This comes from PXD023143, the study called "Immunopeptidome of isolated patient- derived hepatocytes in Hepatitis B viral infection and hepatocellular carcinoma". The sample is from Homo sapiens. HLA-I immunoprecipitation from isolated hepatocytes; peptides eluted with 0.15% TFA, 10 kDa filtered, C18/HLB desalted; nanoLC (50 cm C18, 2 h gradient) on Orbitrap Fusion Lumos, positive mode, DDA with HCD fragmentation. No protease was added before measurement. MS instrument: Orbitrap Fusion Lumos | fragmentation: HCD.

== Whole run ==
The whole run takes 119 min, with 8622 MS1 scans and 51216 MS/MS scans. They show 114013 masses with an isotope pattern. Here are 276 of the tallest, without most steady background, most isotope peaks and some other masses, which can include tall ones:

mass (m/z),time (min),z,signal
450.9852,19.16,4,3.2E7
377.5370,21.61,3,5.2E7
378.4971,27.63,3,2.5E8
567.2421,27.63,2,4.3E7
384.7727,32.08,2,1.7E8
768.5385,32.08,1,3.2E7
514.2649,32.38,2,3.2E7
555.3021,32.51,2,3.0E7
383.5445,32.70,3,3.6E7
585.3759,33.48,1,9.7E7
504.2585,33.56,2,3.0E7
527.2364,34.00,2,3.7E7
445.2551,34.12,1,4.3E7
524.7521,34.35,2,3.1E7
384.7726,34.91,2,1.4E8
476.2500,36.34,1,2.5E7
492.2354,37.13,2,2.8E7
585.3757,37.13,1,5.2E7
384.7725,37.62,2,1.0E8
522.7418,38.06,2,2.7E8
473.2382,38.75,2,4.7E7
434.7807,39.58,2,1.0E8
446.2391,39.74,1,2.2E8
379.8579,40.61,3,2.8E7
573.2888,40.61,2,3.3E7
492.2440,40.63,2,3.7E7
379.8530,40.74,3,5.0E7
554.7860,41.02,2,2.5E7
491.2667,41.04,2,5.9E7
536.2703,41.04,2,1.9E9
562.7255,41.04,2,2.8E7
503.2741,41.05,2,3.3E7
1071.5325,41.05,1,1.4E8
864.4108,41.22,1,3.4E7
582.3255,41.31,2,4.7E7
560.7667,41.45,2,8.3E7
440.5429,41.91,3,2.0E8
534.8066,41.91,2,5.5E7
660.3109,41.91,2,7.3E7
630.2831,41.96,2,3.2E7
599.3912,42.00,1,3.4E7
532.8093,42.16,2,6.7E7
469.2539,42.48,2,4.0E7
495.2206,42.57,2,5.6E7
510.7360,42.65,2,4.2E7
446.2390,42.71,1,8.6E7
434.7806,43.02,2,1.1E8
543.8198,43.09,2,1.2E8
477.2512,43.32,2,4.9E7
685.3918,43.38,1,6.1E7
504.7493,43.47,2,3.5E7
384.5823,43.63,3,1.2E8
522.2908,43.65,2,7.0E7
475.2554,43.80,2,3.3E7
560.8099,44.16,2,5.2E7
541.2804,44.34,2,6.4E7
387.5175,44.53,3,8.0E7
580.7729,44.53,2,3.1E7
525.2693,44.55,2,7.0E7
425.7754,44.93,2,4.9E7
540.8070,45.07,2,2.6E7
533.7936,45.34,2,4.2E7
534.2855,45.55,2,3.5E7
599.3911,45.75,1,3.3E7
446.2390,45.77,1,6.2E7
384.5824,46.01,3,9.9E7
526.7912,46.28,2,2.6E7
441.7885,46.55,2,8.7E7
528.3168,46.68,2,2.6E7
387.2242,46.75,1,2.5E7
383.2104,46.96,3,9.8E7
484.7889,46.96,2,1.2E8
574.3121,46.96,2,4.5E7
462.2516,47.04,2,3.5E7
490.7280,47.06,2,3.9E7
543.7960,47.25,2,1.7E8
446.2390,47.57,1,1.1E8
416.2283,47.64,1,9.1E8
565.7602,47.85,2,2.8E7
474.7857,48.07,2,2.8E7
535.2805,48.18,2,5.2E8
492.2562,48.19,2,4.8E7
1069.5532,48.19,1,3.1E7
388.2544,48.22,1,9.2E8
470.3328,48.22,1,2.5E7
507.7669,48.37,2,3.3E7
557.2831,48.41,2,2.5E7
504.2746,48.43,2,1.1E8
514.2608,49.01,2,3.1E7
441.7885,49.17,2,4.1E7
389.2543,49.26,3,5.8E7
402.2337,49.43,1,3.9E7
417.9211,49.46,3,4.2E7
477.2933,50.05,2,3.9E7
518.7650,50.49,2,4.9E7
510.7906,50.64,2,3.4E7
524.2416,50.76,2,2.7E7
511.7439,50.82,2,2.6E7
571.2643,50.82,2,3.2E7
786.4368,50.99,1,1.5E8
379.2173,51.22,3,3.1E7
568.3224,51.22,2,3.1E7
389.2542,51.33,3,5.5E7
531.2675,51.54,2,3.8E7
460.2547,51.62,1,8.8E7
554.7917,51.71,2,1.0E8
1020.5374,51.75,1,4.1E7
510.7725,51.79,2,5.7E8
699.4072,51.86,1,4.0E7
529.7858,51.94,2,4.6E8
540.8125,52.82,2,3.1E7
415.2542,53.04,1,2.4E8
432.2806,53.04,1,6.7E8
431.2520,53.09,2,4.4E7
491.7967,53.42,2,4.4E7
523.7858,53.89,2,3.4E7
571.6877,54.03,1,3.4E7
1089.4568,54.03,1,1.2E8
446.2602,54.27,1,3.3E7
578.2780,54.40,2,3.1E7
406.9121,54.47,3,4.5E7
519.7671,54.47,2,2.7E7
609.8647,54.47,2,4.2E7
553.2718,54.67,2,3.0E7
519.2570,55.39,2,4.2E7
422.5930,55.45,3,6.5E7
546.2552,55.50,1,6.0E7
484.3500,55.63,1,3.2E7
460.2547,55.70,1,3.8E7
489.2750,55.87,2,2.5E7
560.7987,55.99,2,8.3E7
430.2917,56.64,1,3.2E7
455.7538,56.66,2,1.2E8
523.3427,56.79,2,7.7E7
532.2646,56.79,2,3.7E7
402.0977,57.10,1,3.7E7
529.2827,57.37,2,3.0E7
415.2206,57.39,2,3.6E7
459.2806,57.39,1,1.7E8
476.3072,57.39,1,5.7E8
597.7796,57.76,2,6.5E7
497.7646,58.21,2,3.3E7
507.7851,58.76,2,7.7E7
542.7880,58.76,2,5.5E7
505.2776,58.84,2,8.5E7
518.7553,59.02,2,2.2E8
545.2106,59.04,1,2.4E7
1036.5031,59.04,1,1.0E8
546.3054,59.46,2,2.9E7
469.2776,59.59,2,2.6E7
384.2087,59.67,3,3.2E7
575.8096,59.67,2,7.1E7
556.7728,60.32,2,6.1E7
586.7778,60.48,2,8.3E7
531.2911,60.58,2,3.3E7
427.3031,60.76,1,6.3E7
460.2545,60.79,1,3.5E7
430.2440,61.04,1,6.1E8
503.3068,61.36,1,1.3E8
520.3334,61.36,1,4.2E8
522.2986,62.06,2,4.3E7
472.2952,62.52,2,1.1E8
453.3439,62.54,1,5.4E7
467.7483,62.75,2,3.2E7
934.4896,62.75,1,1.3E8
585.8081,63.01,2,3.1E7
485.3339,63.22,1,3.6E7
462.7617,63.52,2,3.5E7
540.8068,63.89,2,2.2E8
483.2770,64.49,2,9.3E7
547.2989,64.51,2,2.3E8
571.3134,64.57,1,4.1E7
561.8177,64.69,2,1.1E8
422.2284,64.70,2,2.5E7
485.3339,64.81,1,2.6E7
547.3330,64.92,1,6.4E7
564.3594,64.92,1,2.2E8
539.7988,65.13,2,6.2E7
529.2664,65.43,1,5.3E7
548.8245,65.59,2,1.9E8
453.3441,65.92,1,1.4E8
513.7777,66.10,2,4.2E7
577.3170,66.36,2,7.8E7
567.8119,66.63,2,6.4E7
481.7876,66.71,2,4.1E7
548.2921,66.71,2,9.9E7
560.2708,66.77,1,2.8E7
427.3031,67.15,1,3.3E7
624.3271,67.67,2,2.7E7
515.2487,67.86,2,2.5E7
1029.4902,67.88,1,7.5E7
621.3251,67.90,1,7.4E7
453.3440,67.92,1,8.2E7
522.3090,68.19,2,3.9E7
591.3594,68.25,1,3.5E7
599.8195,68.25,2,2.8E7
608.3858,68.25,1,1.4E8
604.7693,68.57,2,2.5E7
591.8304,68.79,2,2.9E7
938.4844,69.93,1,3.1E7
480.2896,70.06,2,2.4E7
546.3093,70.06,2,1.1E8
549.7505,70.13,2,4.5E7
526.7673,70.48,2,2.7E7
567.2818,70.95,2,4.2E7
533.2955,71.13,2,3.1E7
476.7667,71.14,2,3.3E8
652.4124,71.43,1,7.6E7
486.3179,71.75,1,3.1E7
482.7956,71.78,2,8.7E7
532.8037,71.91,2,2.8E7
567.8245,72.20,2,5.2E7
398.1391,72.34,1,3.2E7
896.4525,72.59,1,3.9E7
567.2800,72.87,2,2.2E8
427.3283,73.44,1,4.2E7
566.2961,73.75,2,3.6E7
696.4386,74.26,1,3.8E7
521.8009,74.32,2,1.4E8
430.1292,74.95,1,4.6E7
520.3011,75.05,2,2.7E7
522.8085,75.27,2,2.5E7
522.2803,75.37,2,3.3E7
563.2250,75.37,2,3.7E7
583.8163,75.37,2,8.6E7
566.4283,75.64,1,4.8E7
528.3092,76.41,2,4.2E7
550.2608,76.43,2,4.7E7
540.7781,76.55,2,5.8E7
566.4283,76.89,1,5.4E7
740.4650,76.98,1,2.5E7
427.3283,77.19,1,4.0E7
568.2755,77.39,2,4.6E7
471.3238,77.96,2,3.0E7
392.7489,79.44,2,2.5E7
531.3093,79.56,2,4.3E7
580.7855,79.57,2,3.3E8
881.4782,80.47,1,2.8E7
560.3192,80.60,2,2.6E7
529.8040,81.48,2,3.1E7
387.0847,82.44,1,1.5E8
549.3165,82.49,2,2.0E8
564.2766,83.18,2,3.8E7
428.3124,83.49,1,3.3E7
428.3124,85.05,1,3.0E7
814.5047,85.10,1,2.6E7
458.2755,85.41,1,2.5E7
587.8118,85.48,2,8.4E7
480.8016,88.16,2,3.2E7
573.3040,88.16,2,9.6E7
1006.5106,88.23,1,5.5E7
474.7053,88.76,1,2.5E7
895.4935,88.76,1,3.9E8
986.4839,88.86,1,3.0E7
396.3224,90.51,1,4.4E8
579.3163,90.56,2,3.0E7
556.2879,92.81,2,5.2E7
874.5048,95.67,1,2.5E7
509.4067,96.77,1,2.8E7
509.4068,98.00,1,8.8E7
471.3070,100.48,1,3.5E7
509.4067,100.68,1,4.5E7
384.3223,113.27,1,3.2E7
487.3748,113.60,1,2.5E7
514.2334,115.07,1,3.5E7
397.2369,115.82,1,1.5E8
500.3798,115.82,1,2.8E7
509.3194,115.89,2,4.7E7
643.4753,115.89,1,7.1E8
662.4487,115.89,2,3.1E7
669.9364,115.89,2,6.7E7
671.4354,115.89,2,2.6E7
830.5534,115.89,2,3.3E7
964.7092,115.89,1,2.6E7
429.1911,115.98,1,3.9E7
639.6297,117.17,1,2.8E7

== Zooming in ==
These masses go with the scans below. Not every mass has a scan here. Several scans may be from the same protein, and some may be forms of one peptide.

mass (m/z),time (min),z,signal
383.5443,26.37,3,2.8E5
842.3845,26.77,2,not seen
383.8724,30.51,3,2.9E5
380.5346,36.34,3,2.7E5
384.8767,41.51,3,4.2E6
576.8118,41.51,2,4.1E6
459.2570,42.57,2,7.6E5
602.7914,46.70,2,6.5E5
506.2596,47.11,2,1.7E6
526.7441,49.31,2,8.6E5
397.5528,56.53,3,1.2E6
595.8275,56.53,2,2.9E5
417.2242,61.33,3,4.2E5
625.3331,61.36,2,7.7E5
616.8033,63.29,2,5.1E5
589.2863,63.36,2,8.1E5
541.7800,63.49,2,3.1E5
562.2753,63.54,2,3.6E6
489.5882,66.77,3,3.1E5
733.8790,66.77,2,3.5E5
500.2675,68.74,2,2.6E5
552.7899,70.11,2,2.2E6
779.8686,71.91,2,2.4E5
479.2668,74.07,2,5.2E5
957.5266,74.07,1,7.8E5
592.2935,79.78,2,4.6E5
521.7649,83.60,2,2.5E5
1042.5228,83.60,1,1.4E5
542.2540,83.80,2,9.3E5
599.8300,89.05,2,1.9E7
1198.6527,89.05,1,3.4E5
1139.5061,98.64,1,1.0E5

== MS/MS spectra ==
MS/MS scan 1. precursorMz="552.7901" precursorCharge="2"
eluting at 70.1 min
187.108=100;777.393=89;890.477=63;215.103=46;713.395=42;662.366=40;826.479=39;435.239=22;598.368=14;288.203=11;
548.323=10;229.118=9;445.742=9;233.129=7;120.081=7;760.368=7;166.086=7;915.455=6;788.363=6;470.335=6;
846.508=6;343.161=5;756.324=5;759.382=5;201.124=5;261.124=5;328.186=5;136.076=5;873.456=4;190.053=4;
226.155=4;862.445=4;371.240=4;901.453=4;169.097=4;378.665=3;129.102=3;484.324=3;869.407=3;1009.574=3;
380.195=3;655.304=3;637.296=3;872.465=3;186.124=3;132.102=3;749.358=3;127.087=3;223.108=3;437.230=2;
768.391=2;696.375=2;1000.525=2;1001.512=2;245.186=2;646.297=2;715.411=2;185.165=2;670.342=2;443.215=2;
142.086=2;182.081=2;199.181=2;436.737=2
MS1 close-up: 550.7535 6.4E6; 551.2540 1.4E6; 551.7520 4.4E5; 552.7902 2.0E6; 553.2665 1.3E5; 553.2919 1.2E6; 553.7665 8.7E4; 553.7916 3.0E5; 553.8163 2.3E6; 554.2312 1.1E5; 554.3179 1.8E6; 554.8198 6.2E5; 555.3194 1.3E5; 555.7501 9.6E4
Interpretation: DVIDNIM[Oxidation]RL
Match probability: 0.99
Protein: Transcription factor EB (TFEB, P19484)
Identified fragments: y1 = 132.102; a2 = 187.108; internal-ID-CO = 201.124; b2 = 215.103; internal-ID = 229.118; y2 = 288.203; b3 = 328.186; internal-IDN = 343.161; y3-CH4SO = 371.240; y6-H2O(2+) = 380.195; y3 = 435.239; y7-H2O(2+) = 436.737; y7-NH3(2+) = 437.230; b4 = 443.215; y7(2+) = 445.742; y4-CH4SO = 484.324; y4 = 548.323; y5-CH4SO = 598.368; y5 = 662.366; b6 = 670.342; y6-CH4SO = 713.395; y6-H2O = 759.382; y6-NH3 = 760.368; y6 = 777.393; y7-CH4SO = 826.479; y7-H2O = 872.465; y7-NH3 = 873.456; y7 = 890.477

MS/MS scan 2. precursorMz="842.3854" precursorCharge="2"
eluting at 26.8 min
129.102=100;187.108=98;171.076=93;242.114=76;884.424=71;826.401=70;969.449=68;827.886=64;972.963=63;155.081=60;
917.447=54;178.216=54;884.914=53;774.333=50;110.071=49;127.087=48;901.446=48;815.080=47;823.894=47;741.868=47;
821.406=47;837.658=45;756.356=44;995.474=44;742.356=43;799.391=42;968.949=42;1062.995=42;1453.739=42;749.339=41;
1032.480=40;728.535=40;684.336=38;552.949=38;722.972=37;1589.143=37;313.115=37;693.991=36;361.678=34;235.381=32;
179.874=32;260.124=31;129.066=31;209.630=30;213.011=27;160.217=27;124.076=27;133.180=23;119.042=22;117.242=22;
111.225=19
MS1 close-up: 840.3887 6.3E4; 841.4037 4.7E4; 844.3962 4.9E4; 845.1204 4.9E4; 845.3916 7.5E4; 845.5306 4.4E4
Interpretation: unassigned

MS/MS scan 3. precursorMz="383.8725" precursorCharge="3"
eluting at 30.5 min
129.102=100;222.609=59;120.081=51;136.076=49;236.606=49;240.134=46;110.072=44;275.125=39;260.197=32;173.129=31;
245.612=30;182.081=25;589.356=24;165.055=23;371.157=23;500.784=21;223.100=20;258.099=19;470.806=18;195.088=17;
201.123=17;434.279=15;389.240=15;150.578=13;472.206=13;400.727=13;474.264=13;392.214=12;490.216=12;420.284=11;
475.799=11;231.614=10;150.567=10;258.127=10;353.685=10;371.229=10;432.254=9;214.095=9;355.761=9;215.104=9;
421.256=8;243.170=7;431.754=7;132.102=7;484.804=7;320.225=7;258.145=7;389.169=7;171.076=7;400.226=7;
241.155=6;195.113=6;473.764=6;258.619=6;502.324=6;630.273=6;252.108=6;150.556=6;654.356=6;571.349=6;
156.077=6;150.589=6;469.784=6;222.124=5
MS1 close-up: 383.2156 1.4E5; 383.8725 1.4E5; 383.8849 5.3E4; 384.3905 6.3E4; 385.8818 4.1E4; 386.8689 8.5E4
Interpretation: HHNTASLEKL
Match probability: 0.99
Protein: Tyrosine-protein kinase BAZ1B (BAZ1B, Q9UIG0)
Identified fragments: H immonium = 110.072; y1 = 132.102; b3(2+) = 195.088; b4-H2O(2+) = 236.606; y2-NH3 = 243.170; b4(2+) = 245.612; y2 = 260.197; b2 = 275.125; b3-H2O = 371.157; y3-H2O = 371.229; b3 = 389.169; y3 = 389.240; b4-H2O = 472.206; b4 = 490.216; y4 = 502.324; y5-H2O = 571.349; y5 = 589.356; b6-H2O = 630.273

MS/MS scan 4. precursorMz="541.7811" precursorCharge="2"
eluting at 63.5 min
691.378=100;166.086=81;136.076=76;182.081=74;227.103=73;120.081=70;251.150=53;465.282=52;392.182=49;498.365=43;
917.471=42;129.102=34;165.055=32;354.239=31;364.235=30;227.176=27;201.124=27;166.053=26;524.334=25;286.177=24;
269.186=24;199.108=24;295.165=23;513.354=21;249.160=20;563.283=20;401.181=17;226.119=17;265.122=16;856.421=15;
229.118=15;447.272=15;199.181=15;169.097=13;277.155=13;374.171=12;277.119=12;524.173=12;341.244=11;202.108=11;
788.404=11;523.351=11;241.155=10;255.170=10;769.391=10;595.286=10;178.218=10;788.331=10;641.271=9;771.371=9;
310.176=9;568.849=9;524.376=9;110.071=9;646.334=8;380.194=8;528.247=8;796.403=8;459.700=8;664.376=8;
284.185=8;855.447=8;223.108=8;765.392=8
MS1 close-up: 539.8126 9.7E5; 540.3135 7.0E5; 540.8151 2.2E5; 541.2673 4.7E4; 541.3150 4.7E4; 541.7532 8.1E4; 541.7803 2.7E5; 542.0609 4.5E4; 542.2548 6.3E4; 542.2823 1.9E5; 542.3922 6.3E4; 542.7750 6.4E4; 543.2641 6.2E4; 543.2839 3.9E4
Interpretation: IHITPEPEF
Match probability: 0.99
Protein: S-adenosylmethionine decarboxylase proenzyme (AMD1, P17707)
Identified fragments: H immonium = 110.071; F immonium = 120.081; y1 = 166.086; b2 = 251.150; y2-H2O = 277.119; b3 = 364.235; y3-H2O = 374.171; y3 = 392.182; b4-H2O = 447.272; b4 = 465.282; b6 = 691.378; b8 = 917.471

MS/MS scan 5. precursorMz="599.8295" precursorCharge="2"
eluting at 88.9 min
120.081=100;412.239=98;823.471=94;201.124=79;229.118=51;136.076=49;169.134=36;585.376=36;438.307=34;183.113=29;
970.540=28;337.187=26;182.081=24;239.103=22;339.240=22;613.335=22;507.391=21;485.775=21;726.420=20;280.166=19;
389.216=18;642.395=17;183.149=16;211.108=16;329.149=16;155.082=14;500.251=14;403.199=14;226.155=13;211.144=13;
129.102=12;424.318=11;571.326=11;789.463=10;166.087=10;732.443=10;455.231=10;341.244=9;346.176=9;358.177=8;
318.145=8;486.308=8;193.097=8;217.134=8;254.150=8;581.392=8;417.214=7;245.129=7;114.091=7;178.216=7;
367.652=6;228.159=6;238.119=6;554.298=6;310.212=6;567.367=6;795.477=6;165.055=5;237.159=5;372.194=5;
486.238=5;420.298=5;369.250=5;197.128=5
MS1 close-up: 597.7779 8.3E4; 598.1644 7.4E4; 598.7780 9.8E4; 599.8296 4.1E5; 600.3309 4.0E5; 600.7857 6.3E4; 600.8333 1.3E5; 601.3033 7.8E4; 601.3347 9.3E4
Interpretation: EVFPLKVFGY
Match probability: 0.99
Protein: Transmembrane protein 35B (TMEM35B, Q8NCS4)
Identified fragments: F immonium = 120.081; Y immonium = 136.076; y1 = 182.081; internal-PL-CO = 183.149; a2 = 201.124; b2-H2O = 211.108; internal-PL = 211.144; internal-FP-CO = 217.134; b2 = 229.118; y2 = 239.103; internal-FP = 245.129; internal-PLK = 339.240; b3-H2O = 358.177; y7(2+) = 412.239; internal-PLKV = 438.307; b4-H2O = 455.231; y8(2+) = 485.775; internal-FPLK = 486.308; internal-PLKVF = 585.376; y5 = 613.335; internal-PLKVFG = 642.395; y6 = 726.420; b7-H2O = 795.477; y7 = 823.471; y8 = 970.540

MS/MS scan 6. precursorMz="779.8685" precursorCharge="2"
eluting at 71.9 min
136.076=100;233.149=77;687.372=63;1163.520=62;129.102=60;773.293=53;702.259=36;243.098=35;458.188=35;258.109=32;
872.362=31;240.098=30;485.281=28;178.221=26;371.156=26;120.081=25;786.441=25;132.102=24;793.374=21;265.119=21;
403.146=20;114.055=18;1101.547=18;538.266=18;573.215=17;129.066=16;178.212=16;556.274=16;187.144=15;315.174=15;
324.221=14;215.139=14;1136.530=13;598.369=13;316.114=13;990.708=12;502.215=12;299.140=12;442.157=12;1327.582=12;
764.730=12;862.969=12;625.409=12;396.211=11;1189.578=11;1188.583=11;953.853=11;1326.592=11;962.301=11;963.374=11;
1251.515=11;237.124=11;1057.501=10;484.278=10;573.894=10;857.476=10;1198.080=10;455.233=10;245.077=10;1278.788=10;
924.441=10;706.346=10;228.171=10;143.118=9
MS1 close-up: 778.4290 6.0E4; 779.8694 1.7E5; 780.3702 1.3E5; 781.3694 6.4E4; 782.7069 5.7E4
Interpretation: unknown

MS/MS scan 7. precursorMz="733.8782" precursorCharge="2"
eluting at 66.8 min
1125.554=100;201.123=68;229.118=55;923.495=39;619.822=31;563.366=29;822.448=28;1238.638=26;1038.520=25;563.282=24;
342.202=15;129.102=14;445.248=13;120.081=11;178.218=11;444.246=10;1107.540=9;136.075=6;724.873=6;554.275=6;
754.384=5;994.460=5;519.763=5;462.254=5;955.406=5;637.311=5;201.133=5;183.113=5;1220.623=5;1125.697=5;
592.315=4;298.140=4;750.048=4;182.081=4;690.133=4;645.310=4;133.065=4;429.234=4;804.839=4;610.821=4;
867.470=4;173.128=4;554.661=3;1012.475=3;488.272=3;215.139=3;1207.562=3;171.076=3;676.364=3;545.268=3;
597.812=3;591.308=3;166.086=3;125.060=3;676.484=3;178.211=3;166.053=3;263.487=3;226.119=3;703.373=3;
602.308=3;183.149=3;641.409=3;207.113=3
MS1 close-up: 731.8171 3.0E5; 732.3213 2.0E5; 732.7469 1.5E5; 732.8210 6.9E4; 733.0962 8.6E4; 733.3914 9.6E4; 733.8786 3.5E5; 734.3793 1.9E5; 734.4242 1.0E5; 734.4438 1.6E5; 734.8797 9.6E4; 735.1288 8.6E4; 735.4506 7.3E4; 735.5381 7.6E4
Interpretation: DIISDTSGDFRKL
Match probability: 0.99
Protein: Annexin A2 (ANXA2, P07355) (or a close relative)
Identified fragments: F immonium = 120.081; a2 = 201.123; b2 = 229.118; b3 = 342.202; b4 = 429.234; y8(2+) = 462.254; y9(2+) = 519.763; y10-H2O(2+) = 554.275; y10(2+) = 563.282; y4 = 563.366; y11-H2O(2+) = 610.821; y11(2+) = 619.822; b6 = 645.310; y12(2+) = 676.364; p-H2O(2+) = 724.873; y7 = 822.448; y8 = 923.495; y9 = 1038.520; y10-H2O = 1107.540; y10 = 1125.554; b11 = 1207.562; y11-H2O = 1220.623; y11 = 1238.638

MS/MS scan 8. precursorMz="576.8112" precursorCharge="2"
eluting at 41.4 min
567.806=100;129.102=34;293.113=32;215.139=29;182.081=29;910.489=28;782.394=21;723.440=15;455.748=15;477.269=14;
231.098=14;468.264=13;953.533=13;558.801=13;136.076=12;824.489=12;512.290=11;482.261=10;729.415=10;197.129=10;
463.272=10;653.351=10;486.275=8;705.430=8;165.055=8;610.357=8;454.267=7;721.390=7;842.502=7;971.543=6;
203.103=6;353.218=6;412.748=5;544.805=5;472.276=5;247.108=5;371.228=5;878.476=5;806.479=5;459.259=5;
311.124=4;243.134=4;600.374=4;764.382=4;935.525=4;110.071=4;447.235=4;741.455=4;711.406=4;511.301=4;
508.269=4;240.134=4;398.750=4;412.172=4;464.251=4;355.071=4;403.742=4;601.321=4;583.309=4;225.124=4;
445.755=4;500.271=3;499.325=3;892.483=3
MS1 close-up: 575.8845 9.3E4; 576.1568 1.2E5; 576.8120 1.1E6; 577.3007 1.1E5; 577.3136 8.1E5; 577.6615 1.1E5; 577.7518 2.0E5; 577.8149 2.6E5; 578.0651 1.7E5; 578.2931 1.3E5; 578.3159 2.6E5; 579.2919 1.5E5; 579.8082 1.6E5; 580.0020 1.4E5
Interpretation: ELKEKLTEY
Match probability: 0.99
Protein: Polypeptide N-acetylgalactosaminyltransferase 18 (GALNT18, Q6P9A2)
Identified fragments: Y immonium = 136.076; y1 = 182.081; internal-TE-CO = 203.103; a2 = 215.139; b2-H2O = 225.124; internal-TE = 231.098; b2 = 243.134; y2-H2O = 293.113; y2 = 311.124; b3-H2O = 353.218; b3 = 371.228; y3 = 412.172; b7-H2O(2+) = 412.748; y7-NH3(2+) = 447.235; y7(2+) = 455.748; a4 = 472.276; b8-H2O(2+) = 477.269; b4-H2O = 482.261; b8(2+) = 486.275; internal-LKEK = 499.325; b4 = 500.271; y8(2+) = 512.290; p-H2O(2+) = 567.806; b5-H2O = 610.357; y5 = 653.351; b6-H2O = 723.440; b6 = 741.455; y6-H2O = 764.382; y6 = 782.394; b7-H2O = 824.489; b7 = 842.502; y7-H2O = 892.483; y7 = 910.489; b8-H2O = 953.533; b8 = 971.543

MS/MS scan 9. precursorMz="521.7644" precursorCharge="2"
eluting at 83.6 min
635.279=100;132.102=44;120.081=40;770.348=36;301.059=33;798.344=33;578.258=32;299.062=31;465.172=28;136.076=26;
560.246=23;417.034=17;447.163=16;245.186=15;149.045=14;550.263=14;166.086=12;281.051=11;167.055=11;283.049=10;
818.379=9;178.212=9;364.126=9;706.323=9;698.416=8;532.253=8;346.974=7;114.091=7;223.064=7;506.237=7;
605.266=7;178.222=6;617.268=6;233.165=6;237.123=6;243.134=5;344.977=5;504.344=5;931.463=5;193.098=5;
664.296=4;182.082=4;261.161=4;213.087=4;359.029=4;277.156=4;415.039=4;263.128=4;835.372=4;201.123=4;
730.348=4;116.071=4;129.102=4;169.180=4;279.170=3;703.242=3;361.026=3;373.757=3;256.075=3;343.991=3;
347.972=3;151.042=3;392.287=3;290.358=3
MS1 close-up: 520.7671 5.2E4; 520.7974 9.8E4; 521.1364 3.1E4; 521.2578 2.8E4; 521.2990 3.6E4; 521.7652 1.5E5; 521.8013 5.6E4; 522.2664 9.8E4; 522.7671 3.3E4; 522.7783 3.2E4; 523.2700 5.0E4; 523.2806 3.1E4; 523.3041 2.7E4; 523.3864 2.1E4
Interpretation: [Gln->pyro-Glu]-QHDTIGYLL
Match probability: 0.99
Protein: N-alpha-acetyltransferase 25, NatB auxiliary subunit (NAA25, Q14CX7)
Identified fragments: y1-H2O = 114.091; y1 = 132.102; Y immonium = 136.076; y2 = 245.186; internal-YL = 277.156; b3 = 364.126; b4-H2O = 447.163; b4 = 465.172; a5 = 550.263; b5-H2O = 560.246; b5 = 578.258; b6-H2O = 617.268; b6 = 635.279; a7 = 770.348; b7 = 798.344

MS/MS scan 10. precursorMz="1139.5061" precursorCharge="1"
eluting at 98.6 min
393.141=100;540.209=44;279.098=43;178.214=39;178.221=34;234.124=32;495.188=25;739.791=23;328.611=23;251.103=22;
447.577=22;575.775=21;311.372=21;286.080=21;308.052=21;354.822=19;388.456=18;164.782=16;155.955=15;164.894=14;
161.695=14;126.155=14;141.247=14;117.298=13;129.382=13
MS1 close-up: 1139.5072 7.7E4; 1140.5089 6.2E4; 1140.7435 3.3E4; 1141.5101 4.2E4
Interpretation: DYNFVFTSF
Match probability: 0.90
Protein: S-adenosylmethionine decarboxylase proenzyme (AMD1, P17707)
Identified fragments: a2 = 251.103; b2 = 279.098; b3 = 393.141; b4 = 540.209

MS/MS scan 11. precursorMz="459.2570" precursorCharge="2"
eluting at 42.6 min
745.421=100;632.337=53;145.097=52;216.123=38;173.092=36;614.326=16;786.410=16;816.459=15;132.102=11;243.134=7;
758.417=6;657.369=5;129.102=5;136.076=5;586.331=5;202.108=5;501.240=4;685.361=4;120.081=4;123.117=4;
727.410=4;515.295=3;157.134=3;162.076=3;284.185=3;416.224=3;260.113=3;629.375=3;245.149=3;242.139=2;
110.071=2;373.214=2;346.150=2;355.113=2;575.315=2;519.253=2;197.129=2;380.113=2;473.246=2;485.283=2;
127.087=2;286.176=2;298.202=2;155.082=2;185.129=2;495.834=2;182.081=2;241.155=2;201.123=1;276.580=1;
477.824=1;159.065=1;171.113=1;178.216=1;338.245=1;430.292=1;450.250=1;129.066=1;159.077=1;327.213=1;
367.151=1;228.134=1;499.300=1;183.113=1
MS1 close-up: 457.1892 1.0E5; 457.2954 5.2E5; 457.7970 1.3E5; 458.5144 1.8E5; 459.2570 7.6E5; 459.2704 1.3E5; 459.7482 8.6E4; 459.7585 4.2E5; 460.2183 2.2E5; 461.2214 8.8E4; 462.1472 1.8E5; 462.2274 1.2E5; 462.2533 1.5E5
Interpretation: TALGRSAEL
Match probability: 0.99
Protein: Unconventional myosin-X (MYO10, Q9HD67)
Identified fragments: y1 = 132.102; a2 = 145.097; b2-H2O = 155.082; internal-AL-CO = 157.134; internal-SA = 159.077; internal-LG = 171.113; b2 = 173.092; internal-AL = 185.129; y2-H2O = 243.134; b3 = 286.176; internal-LGR = 327.213; y7(2+) = 373.214; p-H2O(2+) = 450.250; b5 = 499.300; y5 = 575.315; b6 = 586.331; y6-H2O = 614.326; a7 = 629.375; y6 = 632.337; b7 = 657.369; y7-H2O = 727.410; y7 = 745.421; a8 = 758.417; b8 = 786.410; y8 = 816.459

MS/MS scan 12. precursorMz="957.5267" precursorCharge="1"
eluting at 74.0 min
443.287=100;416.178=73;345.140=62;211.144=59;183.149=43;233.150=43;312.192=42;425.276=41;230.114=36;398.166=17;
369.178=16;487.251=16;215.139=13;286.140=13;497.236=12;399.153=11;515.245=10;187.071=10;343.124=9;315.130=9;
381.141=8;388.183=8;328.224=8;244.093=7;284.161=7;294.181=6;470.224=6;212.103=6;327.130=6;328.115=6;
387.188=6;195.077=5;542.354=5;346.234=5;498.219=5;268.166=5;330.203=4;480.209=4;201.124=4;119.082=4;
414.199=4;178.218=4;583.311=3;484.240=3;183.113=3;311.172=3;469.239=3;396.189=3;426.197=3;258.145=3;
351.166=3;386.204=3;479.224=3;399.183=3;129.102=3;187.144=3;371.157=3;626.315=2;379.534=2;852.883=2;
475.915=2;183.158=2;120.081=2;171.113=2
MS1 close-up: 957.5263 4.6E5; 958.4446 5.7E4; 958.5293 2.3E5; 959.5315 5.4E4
Interpretation: TQDAVPLTL
Match probability: 0.99
Protein: Fumarate hydratase, mitochondrial (FH, P07954)
Identified fragments: internal-AV = 171.113; internal-PL-CO = 183.149; internal-DA = 187.071; internal-PL = 211.144; y2-H2O = 215.139; b2 = 230.114; y2 = 233.150; internal-QD = 244.093; internal-AVP = 268.166; internal-DAV = 286.140; internal-PLT-H2O = 294.181; internal-PLT = 312.192; internal-QDA = 315.130; y3-H2O = 328.224; b3 = 345.140; y3 = 346.234; a4 = 388.183; b4-H2O = 398.166; b4-NH3 = 399.153; internal-QDAV = 414.199; b4 = 416.178; y4-H2O = 425.276; y4 = 443.287; a5 = 487.251; b5-H2O = 497.236; b5-NH3 = 498.219; b5 = 515.245; y5 = 542.354

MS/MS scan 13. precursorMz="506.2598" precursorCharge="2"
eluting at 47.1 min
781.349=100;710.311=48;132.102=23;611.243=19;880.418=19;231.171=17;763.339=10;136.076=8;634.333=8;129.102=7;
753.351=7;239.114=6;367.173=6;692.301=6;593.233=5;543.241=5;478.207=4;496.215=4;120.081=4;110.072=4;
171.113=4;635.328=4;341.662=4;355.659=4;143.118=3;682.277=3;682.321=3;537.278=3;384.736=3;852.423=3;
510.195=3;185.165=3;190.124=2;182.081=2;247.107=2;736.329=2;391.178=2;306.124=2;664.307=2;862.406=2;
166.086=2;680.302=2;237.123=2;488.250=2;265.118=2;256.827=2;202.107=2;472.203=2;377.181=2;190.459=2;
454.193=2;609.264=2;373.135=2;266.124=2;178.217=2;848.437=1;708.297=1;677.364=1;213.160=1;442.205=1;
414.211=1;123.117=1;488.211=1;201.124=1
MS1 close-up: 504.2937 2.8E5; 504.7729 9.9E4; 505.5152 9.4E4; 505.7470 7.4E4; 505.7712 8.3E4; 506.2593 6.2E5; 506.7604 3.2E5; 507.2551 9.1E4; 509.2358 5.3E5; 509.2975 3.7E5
Interpretation: THQEDVAVI
Match probability: 0.99
Protein: CD5 antigen-like (CD5L, O43866)
Identified fragments: H immonium = 110.072; y1 = 132.102; internal-VA-CO = 143.118; internal-VA = 171.113; y2-H2O = 213.160; y2 = 231.171; b2 = 239.114; internal-HQ = 266.124; b5(2+) = 306.124; b6(2+) = 355.659; b3 = 367.173; internal-QED = 373.135; b7(2+) = 391.178; internal-QEDV = 472.203; b4-H2O = 478.207; b4 = 496.215; internal-HQED = 510.195; b5-H2O = 593.233; b5 = 611.243; a6 = 682.321; b6-H2O = 692.301; b6 = 710.311; a7 = 753.351; b7-H2O = 763.339; b7 = 781.349; a8 = 852.423; b8-H2O = 862.406; b8 = 880.418

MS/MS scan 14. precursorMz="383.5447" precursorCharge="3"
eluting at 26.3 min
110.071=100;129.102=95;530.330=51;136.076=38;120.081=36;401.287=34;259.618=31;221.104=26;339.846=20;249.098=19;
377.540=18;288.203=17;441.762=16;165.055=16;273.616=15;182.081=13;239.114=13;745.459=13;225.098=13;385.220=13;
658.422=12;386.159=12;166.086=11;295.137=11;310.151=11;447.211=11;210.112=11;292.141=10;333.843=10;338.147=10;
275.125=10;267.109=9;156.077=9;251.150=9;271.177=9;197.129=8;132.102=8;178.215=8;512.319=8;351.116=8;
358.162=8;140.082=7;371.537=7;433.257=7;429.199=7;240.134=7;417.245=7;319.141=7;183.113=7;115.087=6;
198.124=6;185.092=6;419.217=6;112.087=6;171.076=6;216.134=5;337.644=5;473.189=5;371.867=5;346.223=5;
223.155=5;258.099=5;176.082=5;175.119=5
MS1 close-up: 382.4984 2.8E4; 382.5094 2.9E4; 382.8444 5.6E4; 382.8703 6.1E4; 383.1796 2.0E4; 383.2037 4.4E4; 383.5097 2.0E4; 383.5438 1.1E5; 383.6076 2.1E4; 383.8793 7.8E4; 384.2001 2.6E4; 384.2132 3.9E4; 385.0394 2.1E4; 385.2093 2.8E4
Interpretation: EHHSKELRL
Match probability: 0.99
Protein: Filamin-A-interacting protein 1 (FILIP1, Q7Z7B0)
Identified fragments: H immonium = 110.071; R-NH3 immonium = 112.087; y1 = 132.102; a2 = 239.114; b2-H2O = 249.098; b2 = 267.109; y2-NH3 = 271.177; y2 = 288.203; b5(2+) = 310.151; p-H2O(3+) = 377.540; b3-H2O = 386.159; y3 = 401.287; y7(2+) = 441.762; b4-H2O = 473.189; y4-H2O = 512.319; y4 = 530.330; y5 = 658.422; y6 = 745.459

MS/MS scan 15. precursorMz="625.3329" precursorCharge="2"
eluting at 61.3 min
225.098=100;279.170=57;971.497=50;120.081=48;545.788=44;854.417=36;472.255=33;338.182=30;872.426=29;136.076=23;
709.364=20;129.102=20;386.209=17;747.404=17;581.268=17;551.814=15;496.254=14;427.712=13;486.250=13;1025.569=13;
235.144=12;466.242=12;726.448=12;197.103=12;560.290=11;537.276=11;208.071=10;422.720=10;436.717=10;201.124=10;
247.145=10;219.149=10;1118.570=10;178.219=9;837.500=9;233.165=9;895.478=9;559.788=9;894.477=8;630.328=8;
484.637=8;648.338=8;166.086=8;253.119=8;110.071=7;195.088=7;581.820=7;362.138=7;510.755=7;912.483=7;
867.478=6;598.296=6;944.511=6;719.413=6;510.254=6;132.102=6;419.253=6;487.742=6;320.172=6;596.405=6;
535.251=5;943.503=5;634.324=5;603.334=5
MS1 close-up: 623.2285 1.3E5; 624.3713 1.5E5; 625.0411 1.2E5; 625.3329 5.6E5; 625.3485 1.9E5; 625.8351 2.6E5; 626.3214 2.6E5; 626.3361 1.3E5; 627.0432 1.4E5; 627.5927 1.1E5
Interpretation: SHLQDKYVFI
Match probability: 0.99
Protein: 17-beta-hydroxysteroid dehydrogenase type 6 (HSD17B6, O14756)
Identified fragments: H immonium = 110.071; F immonium = 120.081; y1 = 132.102; Y immonium = 136.076; a2 = 197.103; internal-VF-CO = 219.149; b2 = 225.098; internal-VF = 247.145; y2 = 279.170; b3-H2O = 320.172; b3 = 338.182; b7-H2O(2+) = 427.712; b7(2+) = 436.717; b4 = 466.242; b8(2+) = 486.250; internal-QDKY = 535.251; b9(2+) = 559.788; b9(2+) iso1 = 560.290; b5 = 581.268; y9(2+) = 581.820; b6 = 709.364; b7-H2O = 854.417; b7 = 872.426; y7-H2O = 894.477; y7-H2O iso1 = 895.478; y7 = 912.483; a8 = 943.503; a8 iso1 = 944.511; b8 = 971.497; y8 = 1025.569; b9 = 1118.570

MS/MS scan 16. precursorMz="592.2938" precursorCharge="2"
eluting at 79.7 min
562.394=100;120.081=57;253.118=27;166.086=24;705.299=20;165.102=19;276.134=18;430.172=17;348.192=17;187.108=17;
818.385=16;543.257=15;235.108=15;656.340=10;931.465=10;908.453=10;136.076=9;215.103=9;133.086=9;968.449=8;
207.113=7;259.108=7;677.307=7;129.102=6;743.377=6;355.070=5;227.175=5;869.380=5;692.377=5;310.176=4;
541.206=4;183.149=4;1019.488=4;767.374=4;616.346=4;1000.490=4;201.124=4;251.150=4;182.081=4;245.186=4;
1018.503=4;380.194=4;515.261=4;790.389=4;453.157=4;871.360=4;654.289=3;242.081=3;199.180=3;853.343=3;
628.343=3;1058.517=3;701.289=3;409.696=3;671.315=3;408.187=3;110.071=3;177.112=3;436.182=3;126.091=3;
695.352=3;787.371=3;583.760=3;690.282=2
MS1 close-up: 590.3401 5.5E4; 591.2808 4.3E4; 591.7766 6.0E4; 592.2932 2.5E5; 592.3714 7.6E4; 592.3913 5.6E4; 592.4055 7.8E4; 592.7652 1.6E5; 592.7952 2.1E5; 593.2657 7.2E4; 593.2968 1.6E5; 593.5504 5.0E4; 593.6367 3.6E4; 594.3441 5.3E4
Interpretation: FQYEHILSF
Match probability: 0.99
Protein: Unconventional myosin-X (MYO10, Q9HD67)
Identified fragments: H immonium = 110.071; F immonium = 120.081; Y immonium = 136.076; y1 = 166.086; internal-IL-CO = 199.180; internal-LS = 201.124; internal-IL = 227.175; y2-H2O = 235.108; internal-HI = 251.150; y2 = 253.118; b2-NH3 = 259.108; b2 = 276.134; y3-H2O = 348.192; internal-EHI = 380.194; b6(2+) = 409.696; internal-YEH = 430.172; internal-YEHI = 543.257; y5 = 616.346; a5 = 677.307; b5 = 705.299; a6 = 790.389; b6 = 818.385; y7 = 908.453; b7 = 931.465; b8-H2O = 1000.490; b8 = 1018.503; y8-NH3 = 1019.488

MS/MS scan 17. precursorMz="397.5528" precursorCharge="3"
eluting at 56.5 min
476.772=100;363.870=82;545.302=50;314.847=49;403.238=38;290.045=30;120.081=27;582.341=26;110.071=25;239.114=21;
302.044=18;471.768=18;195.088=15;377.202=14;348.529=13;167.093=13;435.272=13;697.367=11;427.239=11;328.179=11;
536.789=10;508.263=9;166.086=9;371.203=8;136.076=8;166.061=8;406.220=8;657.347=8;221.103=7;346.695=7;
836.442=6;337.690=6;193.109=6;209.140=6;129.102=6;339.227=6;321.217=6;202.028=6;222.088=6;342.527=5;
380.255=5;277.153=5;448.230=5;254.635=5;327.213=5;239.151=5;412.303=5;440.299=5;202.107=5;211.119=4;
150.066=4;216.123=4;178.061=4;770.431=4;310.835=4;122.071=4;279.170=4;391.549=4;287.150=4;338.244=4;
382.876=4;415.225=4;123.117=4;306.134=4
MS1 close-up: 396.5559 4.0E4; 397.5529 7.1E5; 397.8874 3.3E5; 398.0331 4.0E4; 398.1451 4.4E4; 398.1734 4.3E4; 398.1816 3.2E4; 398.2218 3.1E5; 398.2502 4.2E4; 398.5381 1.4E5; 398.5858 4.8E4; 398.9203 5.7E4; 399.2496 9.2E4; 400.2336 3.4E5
Interpretation: THVRDFRLF
Match probability: 0.99
Protein: Selenoprotein N (SELENON, Q9NZV5)
Identified fragments: H immonium = 110.071; F immonium = 120.081; y1 = 166.086; a2 = 211.119; b2-H2O = 221.103; b2 = 239.114; y2 = 279.170; y8(3+) = 363.870; internal-VRD = 371.203; p-H2O(3+) = 391.549; y6(2+) = 427.239; y3 = 435.272; b7-NH3(2+) = 448.230; y7(2+) = 476.772; internal-HVRD = 508.263; y8-NH3(2+) = 536.789; y8(2+) = 545.302; y4 = 582.341; y5 = 697.367; y6-NH3 = 836.442

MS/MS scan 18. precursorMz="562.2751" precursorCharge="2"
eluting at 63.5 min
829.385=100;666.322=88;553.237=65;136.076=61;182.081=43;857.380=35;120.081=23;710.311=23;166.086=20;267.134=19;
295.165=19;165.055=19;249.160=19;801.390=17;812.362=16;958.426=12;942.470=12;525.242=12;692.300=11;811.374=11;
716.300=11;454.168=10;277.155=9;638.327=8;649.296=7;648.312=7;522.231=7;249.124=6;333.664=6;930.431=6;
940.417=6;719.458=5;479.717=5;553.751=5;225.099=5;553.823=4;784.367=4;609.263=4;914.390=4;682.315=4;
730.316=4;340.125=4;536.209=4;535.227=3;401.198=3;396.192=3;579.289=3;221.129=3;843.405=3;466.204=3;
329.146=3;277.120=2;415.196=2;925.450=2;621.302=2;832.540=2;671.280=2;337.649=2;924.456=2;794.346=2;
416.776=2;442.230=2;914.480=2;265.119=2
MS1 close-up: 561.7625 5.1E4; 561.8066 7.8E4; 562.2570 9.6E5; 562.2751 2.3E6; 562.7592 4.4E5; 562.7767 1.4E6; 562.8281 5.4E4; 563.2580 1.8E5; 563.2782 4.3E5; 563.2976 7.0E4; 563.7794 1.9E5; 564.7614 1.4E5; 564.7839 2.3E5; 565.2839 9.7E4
Interpretation: SHDNVIYIY
Match probability: 0.99
Protein: Echinoderm microtubule-associated protein-like 3 (EML3, Q32P44)
Identified fragments: Y immonium = 136.076; y1 = 182.081; b2 = 225.099; b5(2+) = 277.120; y2-H2O = 277.155; y2 = 295.165; internal-DNV = 329.146; b6(2+) = 333.664; b3 = 340.125; b7(2+) = 415.196; internal-DNVI = 442.230; b4 = 454.168; internal-HDNV = 466.204; a5 = 525.242; b5-H2O = 535.227; b5-NH3 = 536.209; b5 = 553.237; a6 = 638.327; b6-H2O = 648.312; b6-NH3 = 649.296; b6 = 666.322; a7 = 801.390; b7-H2O = 811.374; b7-NH3 = 812.362; b7 = 829.385; a8 = 914.480; b8-H2O = 924.456; b8-NH3 = 925.450; b8 = 942.470

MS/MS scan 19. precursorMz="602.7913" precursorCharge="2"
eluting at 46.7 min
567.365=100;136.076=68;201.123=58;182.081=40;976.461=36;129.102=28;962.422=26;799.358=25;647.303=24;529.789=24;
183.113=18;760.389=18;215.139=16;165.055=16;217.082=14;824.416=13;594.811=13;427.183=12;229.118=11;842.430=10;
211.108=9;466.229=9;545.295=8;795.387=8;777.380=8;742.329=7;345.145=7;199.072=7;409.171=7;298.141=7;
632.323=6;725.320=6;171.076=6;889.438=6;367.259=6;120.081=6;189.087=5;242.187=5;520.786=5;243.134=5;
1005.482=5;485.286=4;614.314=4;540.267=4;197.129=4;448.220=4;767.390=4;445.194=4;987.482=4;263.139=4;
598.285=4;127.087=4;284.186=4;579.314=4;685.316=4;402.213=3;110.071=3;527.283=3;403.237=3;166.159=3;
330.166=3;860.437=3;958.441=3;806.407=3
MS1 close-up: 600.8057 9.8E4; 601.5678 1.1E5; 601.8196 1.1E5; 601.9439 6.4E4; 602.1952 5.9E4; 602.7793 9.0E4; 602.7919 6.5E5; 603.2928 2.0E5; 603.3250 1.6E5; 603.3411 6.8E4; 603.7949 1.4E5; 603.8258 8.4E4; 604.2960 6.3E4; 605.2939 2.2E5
Interpretation: EVSEIKSSYY
Match probability: 0.99
Protein: 2-oxoadipate dehydrogenase complex component E1 (DHTKD1, Q96HY7)
Identified fragments: Y immonium = 136.076; y1 = 182.081; internal-SE-CO = 189.087; internal-SE-H2O = 199.072; a2 = 201.123; b2-H2O = 211.108; internal-EI-CO = 215.139; internal-SE = 217.082; b2 = 229.118; internal-IK = 242.187; internal-EI = 243.134; b3-H2O = 298.141; internal-SEI = 330.166; y2 = 345.145; b4-H2O = 427.183; b4 = 445.194; internal-KSSY = 466.229; b5-H2O = 540.267; y5 = 647.303; y6 = 760.389; b8-H2O = 842.430; b8 = 860.437; y7 = 889.438; y8 = 976.461; b9-H2O = 1005.482

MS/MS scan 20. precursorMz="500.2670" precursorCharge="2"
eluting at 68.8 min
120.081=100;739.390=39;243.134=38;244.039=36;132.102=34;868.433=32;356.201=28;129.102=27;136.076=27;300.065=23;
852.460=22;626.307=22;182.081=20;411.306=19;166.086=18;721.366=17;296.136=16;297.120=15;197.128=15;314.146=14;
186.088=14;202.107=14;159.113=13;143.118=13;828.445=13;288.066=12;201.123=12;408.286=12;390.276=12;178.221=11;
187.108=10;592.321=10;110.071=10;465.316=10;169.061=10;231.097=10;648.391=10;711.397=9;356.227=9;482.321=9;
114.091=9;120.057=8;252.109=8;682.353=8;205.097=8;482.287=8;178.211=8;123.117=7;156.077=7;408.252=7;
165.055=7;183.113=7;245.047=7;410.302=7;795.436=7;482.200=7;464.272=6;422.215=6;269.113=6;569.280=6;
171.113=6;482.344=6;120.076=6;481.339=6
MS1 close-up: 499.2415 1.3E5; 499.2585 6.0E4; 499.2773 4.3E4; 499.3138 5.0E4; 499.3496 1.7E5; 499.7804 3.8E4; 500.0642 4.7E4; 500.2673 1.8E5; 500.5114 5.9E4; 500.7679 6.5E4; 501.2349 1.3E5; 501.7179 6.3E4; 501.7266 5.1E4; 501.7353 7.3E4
Interpretation: FGINHGIEL
Match probability: 0.99
Protein: Protein-L-isoaspartate O-methyltransferase domain-containing protein 1 (PCMTD1, Q96MG8)
Identified fragments: H immonium = 110.071; y1-H2O = 114.091; F immonium = 120.081; y1 = 132.102; b2 = 205.097; y2-H2O = 243.134; internal-GINH = 422.215; b5 = 569.280; b6 = 626.307; y6 = 682.353; a7 = 711.397; b7 = 739.390; y7 = 795.436; y8 = 852.460; b8 = 868.433

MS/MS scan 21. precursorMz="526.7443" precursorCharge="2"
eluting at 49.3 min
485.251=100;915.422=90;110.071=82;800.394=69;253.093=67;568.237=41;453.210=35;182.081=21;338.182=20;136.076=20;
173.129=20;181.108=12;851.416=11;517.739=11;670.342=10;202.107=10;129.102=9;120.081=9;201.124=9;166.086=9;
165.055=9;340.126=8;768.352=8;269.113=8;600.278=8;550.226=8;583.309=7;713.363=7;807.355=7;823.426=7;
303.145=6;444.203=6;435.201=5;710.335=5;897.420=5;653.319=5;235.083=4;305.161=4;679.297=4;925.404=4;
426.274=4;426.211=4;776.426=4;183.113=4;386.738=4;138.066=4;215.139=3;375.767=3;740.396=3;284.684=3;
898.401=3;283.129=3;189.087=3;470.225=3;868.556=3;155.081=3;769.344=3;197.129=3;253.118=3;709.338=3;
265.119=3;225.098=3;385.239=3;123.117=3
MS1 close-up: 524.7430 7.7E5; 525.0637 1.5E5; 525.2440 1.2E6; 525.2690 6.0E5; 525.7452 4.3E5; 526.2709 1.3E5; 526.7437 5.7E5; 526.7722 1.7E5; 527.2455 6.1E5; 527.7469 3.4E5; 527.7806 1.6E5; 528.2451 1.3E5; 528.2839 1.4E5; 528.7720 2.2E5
Interpretation: HDSIDYRF
Match probability: 0.99
Protein: Tyrosine-protein kinase BAZ1B (BAZ1B, Q9UIG0)
Identified fragments: H immonium = 110.071; F immonium = 120.081; Y immonium = 136.076; y1 = 166.086; internal-SI-CO = 173.129; internal-SI-H2O = 183.113; internal-SI = 201.124; a2 = 225.098; b2-H2O = 235.083; b2 = 253.093; y2-NH3 = 305.161; b3 = 340.126; b4-H2O = 435.201; b7(2+) = 444.203; b4 = 453.210; y3 = 485.251; p-H2O(2+) = 517.739; b5-H2O = 550.226; b5 = 568.237; y4 = 600.278; y5 = 713.363; y6 = 800.394; y7-NH3 = 898.401; y7 = 915.422

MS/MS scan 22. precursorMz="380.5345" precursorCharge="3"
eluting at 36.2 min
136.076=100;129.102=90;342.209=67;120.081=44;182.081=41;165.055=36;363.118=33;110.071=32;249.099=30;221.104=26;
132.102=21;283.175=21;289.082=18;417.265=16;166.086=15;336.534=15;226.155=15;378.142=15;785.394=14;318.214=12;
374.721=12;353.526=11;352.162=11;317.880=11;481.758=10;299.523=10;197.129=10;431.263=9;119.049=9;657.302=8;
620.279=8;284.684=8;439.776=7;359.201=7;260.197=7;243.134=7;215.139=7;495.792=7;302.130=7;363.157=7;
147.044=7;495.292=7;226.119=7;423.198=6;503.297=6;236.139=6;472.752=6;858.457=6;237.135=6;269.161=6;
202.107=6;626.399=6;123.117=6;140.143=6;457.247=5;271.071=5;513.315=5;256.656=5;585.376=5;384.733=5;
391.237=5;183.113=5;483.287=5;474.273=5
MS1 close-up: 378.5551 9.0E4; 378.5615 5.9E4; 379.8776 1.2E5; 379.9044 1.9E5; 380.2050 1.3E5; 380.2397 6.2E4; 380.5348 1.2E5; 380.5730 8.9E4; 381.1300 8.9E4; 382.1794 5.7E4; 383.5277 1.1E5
Interpretation: [Gln->pyro-Glu]-QHENKM[Oxidation]LKL
Match probability: 0.98
Protein: Protein Hook homolog 3 (HOOK3, Q86VS8)
Identified fragments: H immonium = 110.071; y1 = 132.102; a2 = 221.104; b2 = 249.099; y2 = 260.197; b5-NH3(2+) = 302.130; p-CH4SO(3+) = 359.201; b3 = 378.142; b5 = 620.279

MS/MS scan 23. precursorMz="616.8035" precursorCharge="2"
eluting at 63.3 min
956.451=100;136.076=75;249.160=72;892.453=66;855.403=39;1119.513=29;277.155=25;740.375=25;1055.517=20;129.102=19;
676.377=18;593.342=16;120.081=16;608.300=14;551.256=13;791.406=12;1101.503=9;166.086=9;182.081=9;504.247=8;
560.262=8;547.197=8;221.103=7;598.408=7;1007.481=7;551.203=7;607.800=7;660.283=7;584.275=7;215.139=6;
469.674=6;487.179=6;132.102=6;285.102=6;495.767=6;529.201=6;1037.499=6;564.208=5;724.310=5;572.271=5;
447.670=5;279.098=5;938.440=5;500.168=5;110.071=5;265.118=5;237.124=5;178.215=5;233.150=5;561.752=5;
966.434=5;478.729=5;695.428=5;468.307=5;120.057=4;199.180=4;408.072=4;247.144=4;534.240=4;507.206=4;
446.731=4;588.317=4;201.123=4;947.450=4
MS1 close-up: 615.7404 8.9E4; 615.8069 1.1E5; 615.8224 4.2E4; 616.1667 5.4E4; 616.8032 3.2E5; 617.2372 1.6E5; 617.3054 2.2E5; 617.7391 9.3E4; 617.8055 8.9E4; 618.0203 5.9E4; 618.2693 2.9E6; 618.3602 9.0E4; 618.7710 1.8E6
Interpretation: IYTDM[Oxidation]GRFTI
Match probability: 0.99
Protein: Alpha-soluble NSF attachment protein (NAPA, P54920) (or a close relative)
Identified fragments: F immonium = 120.081; y1 = 132.102; Y immonium = 136.076; y2-H2O = 215.139; y2 = 233.150; internal-YT-CO = 237.124; a2 = 249.160; internal-YT = 265.118; b2 = 277.155; y8-CH4SO(2+) = 446.731; y8(2+) = 478.729; b9(2+) = 551.256; y9(2+) = 560.262; y5 = 593.342; p-H2O(2+) = 607.800; y6-CH4SO = 676.377; y6 = 740.375; y7-CH4SO = 791.406; y7 = 855.403; y8-CH4SO = 892.453; y8-H2O = 938.440; y8 = 956.451; b9-CH4SO = 1037.499; y9-CH4SO = 1055.517; b9 = 1101.503; y9 = 1119.513

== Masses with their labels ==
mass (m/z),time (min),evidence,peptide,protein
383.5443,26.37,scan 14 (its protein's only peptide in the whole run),EHHSKELRL,FILIP1 (rests on one peptide)
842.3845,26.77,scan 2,unlabelled,-
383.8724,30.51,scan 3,HHNTASLEKL,BAZ1B
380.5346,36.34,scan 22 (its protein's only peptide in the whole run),[Gln->pyro-Glu]-QHENKM[Oxidation]LKL,HOOK3 (rests on one peptide)
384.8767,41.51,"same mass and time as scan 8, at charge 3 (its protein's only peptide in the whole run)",ELKEKLTEY,GALNT18 (rests on one peptide)
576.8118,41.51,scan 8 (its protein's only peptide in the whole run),ELKEKLTEY,GALNT18 (rests on one peptide)
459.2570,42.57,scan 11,TALGRSAEL,MYO10
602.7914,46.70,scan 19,EVSEIKSSYY,DHTKD1
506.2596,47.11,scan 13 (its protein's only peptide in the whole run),THQEDVAVI,CD5L (rests on one peptide)
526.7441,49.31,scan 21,HDSIDYRF,BAZ1B
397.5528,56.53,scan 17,THVRDFRLF,SELENON
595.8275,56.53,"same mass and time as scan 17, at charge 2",THVRDFRLF,SELENON
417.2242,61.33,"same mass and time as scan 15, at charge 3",SHLQDKYVFI,HSD17B6
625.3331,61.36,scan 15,SHLQDKYVFI,HSD17B6
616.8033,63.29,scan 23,IYTDM[Oxidation]GRFTI,NAPA (or a close relative)
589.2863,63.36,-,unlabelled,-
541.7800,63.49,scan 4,IHITPEPEF,AMD1
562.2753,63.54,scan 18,SHDNVIYIY,EML3
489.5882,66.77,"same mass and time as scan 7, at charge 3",DIISDTSGDFRKL,ANXA2 (or a close relative)
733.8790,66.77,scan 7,DIISDTSGDFRKL,ANXA2 (or a close relative)
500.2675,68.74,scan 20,FGINHGIEL,PCMTD1
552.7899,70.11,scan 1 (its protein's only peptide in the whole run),DVIDNIM[Oxidation]RL,TFEB (rests on one peptide)
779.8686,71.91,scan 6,unlabelled,-
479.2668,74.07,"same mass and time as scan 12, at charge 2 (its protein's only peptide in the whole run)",TQDAVPLTL,FH (rests on one peptide)
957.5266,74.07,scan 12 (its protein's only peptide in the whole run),TQDAVPLTL,FH (rests on one peptide)
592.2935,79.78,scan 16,FQYEHILSF,MYO10
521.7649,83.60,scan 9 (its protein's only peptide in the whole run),[Gln->pyro-Glu]-QHDTIGYLL,NAA25 (rests on one peptide)
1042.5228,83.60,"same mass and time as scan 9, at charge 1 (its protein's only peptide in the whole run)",[Gln->pyro-Glu]-QHDTIGYLL,NAA25 (rests on one peptide)
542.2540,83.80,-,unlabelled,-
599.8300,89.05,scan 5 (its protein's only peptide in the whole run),EVFPLKVFGY,TMEM35B (rests on one peptide)
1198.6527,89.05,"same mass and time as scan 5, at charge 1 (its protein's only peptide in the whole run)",EVFPLKVFGY,TMEM35B (rests on one peptide)
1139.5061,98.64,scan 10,DYNFVFTSF,AMD1

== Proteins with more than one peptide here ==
- Scans 3 and 21: 2 peptides of Tyrosine-protein kinase BAZ1B (BAZ1B, Q9UIG0). These scans cover residues 93-102 and 930-937 of its 1483 residues.
- Scans 4 and 10: 2 peptides of S-adenosylmethionine decarboxylase proenzyme (AMD1, P17707). These scans cover residues 242-250 and 317-325 of its 334 residues.
- Scans 11 and 16: 2 peptides of Unconventional myosin-X (MYO10, Q9HD67). These scans cover residues 353-361 and 1994-2002 of its 2058 residues.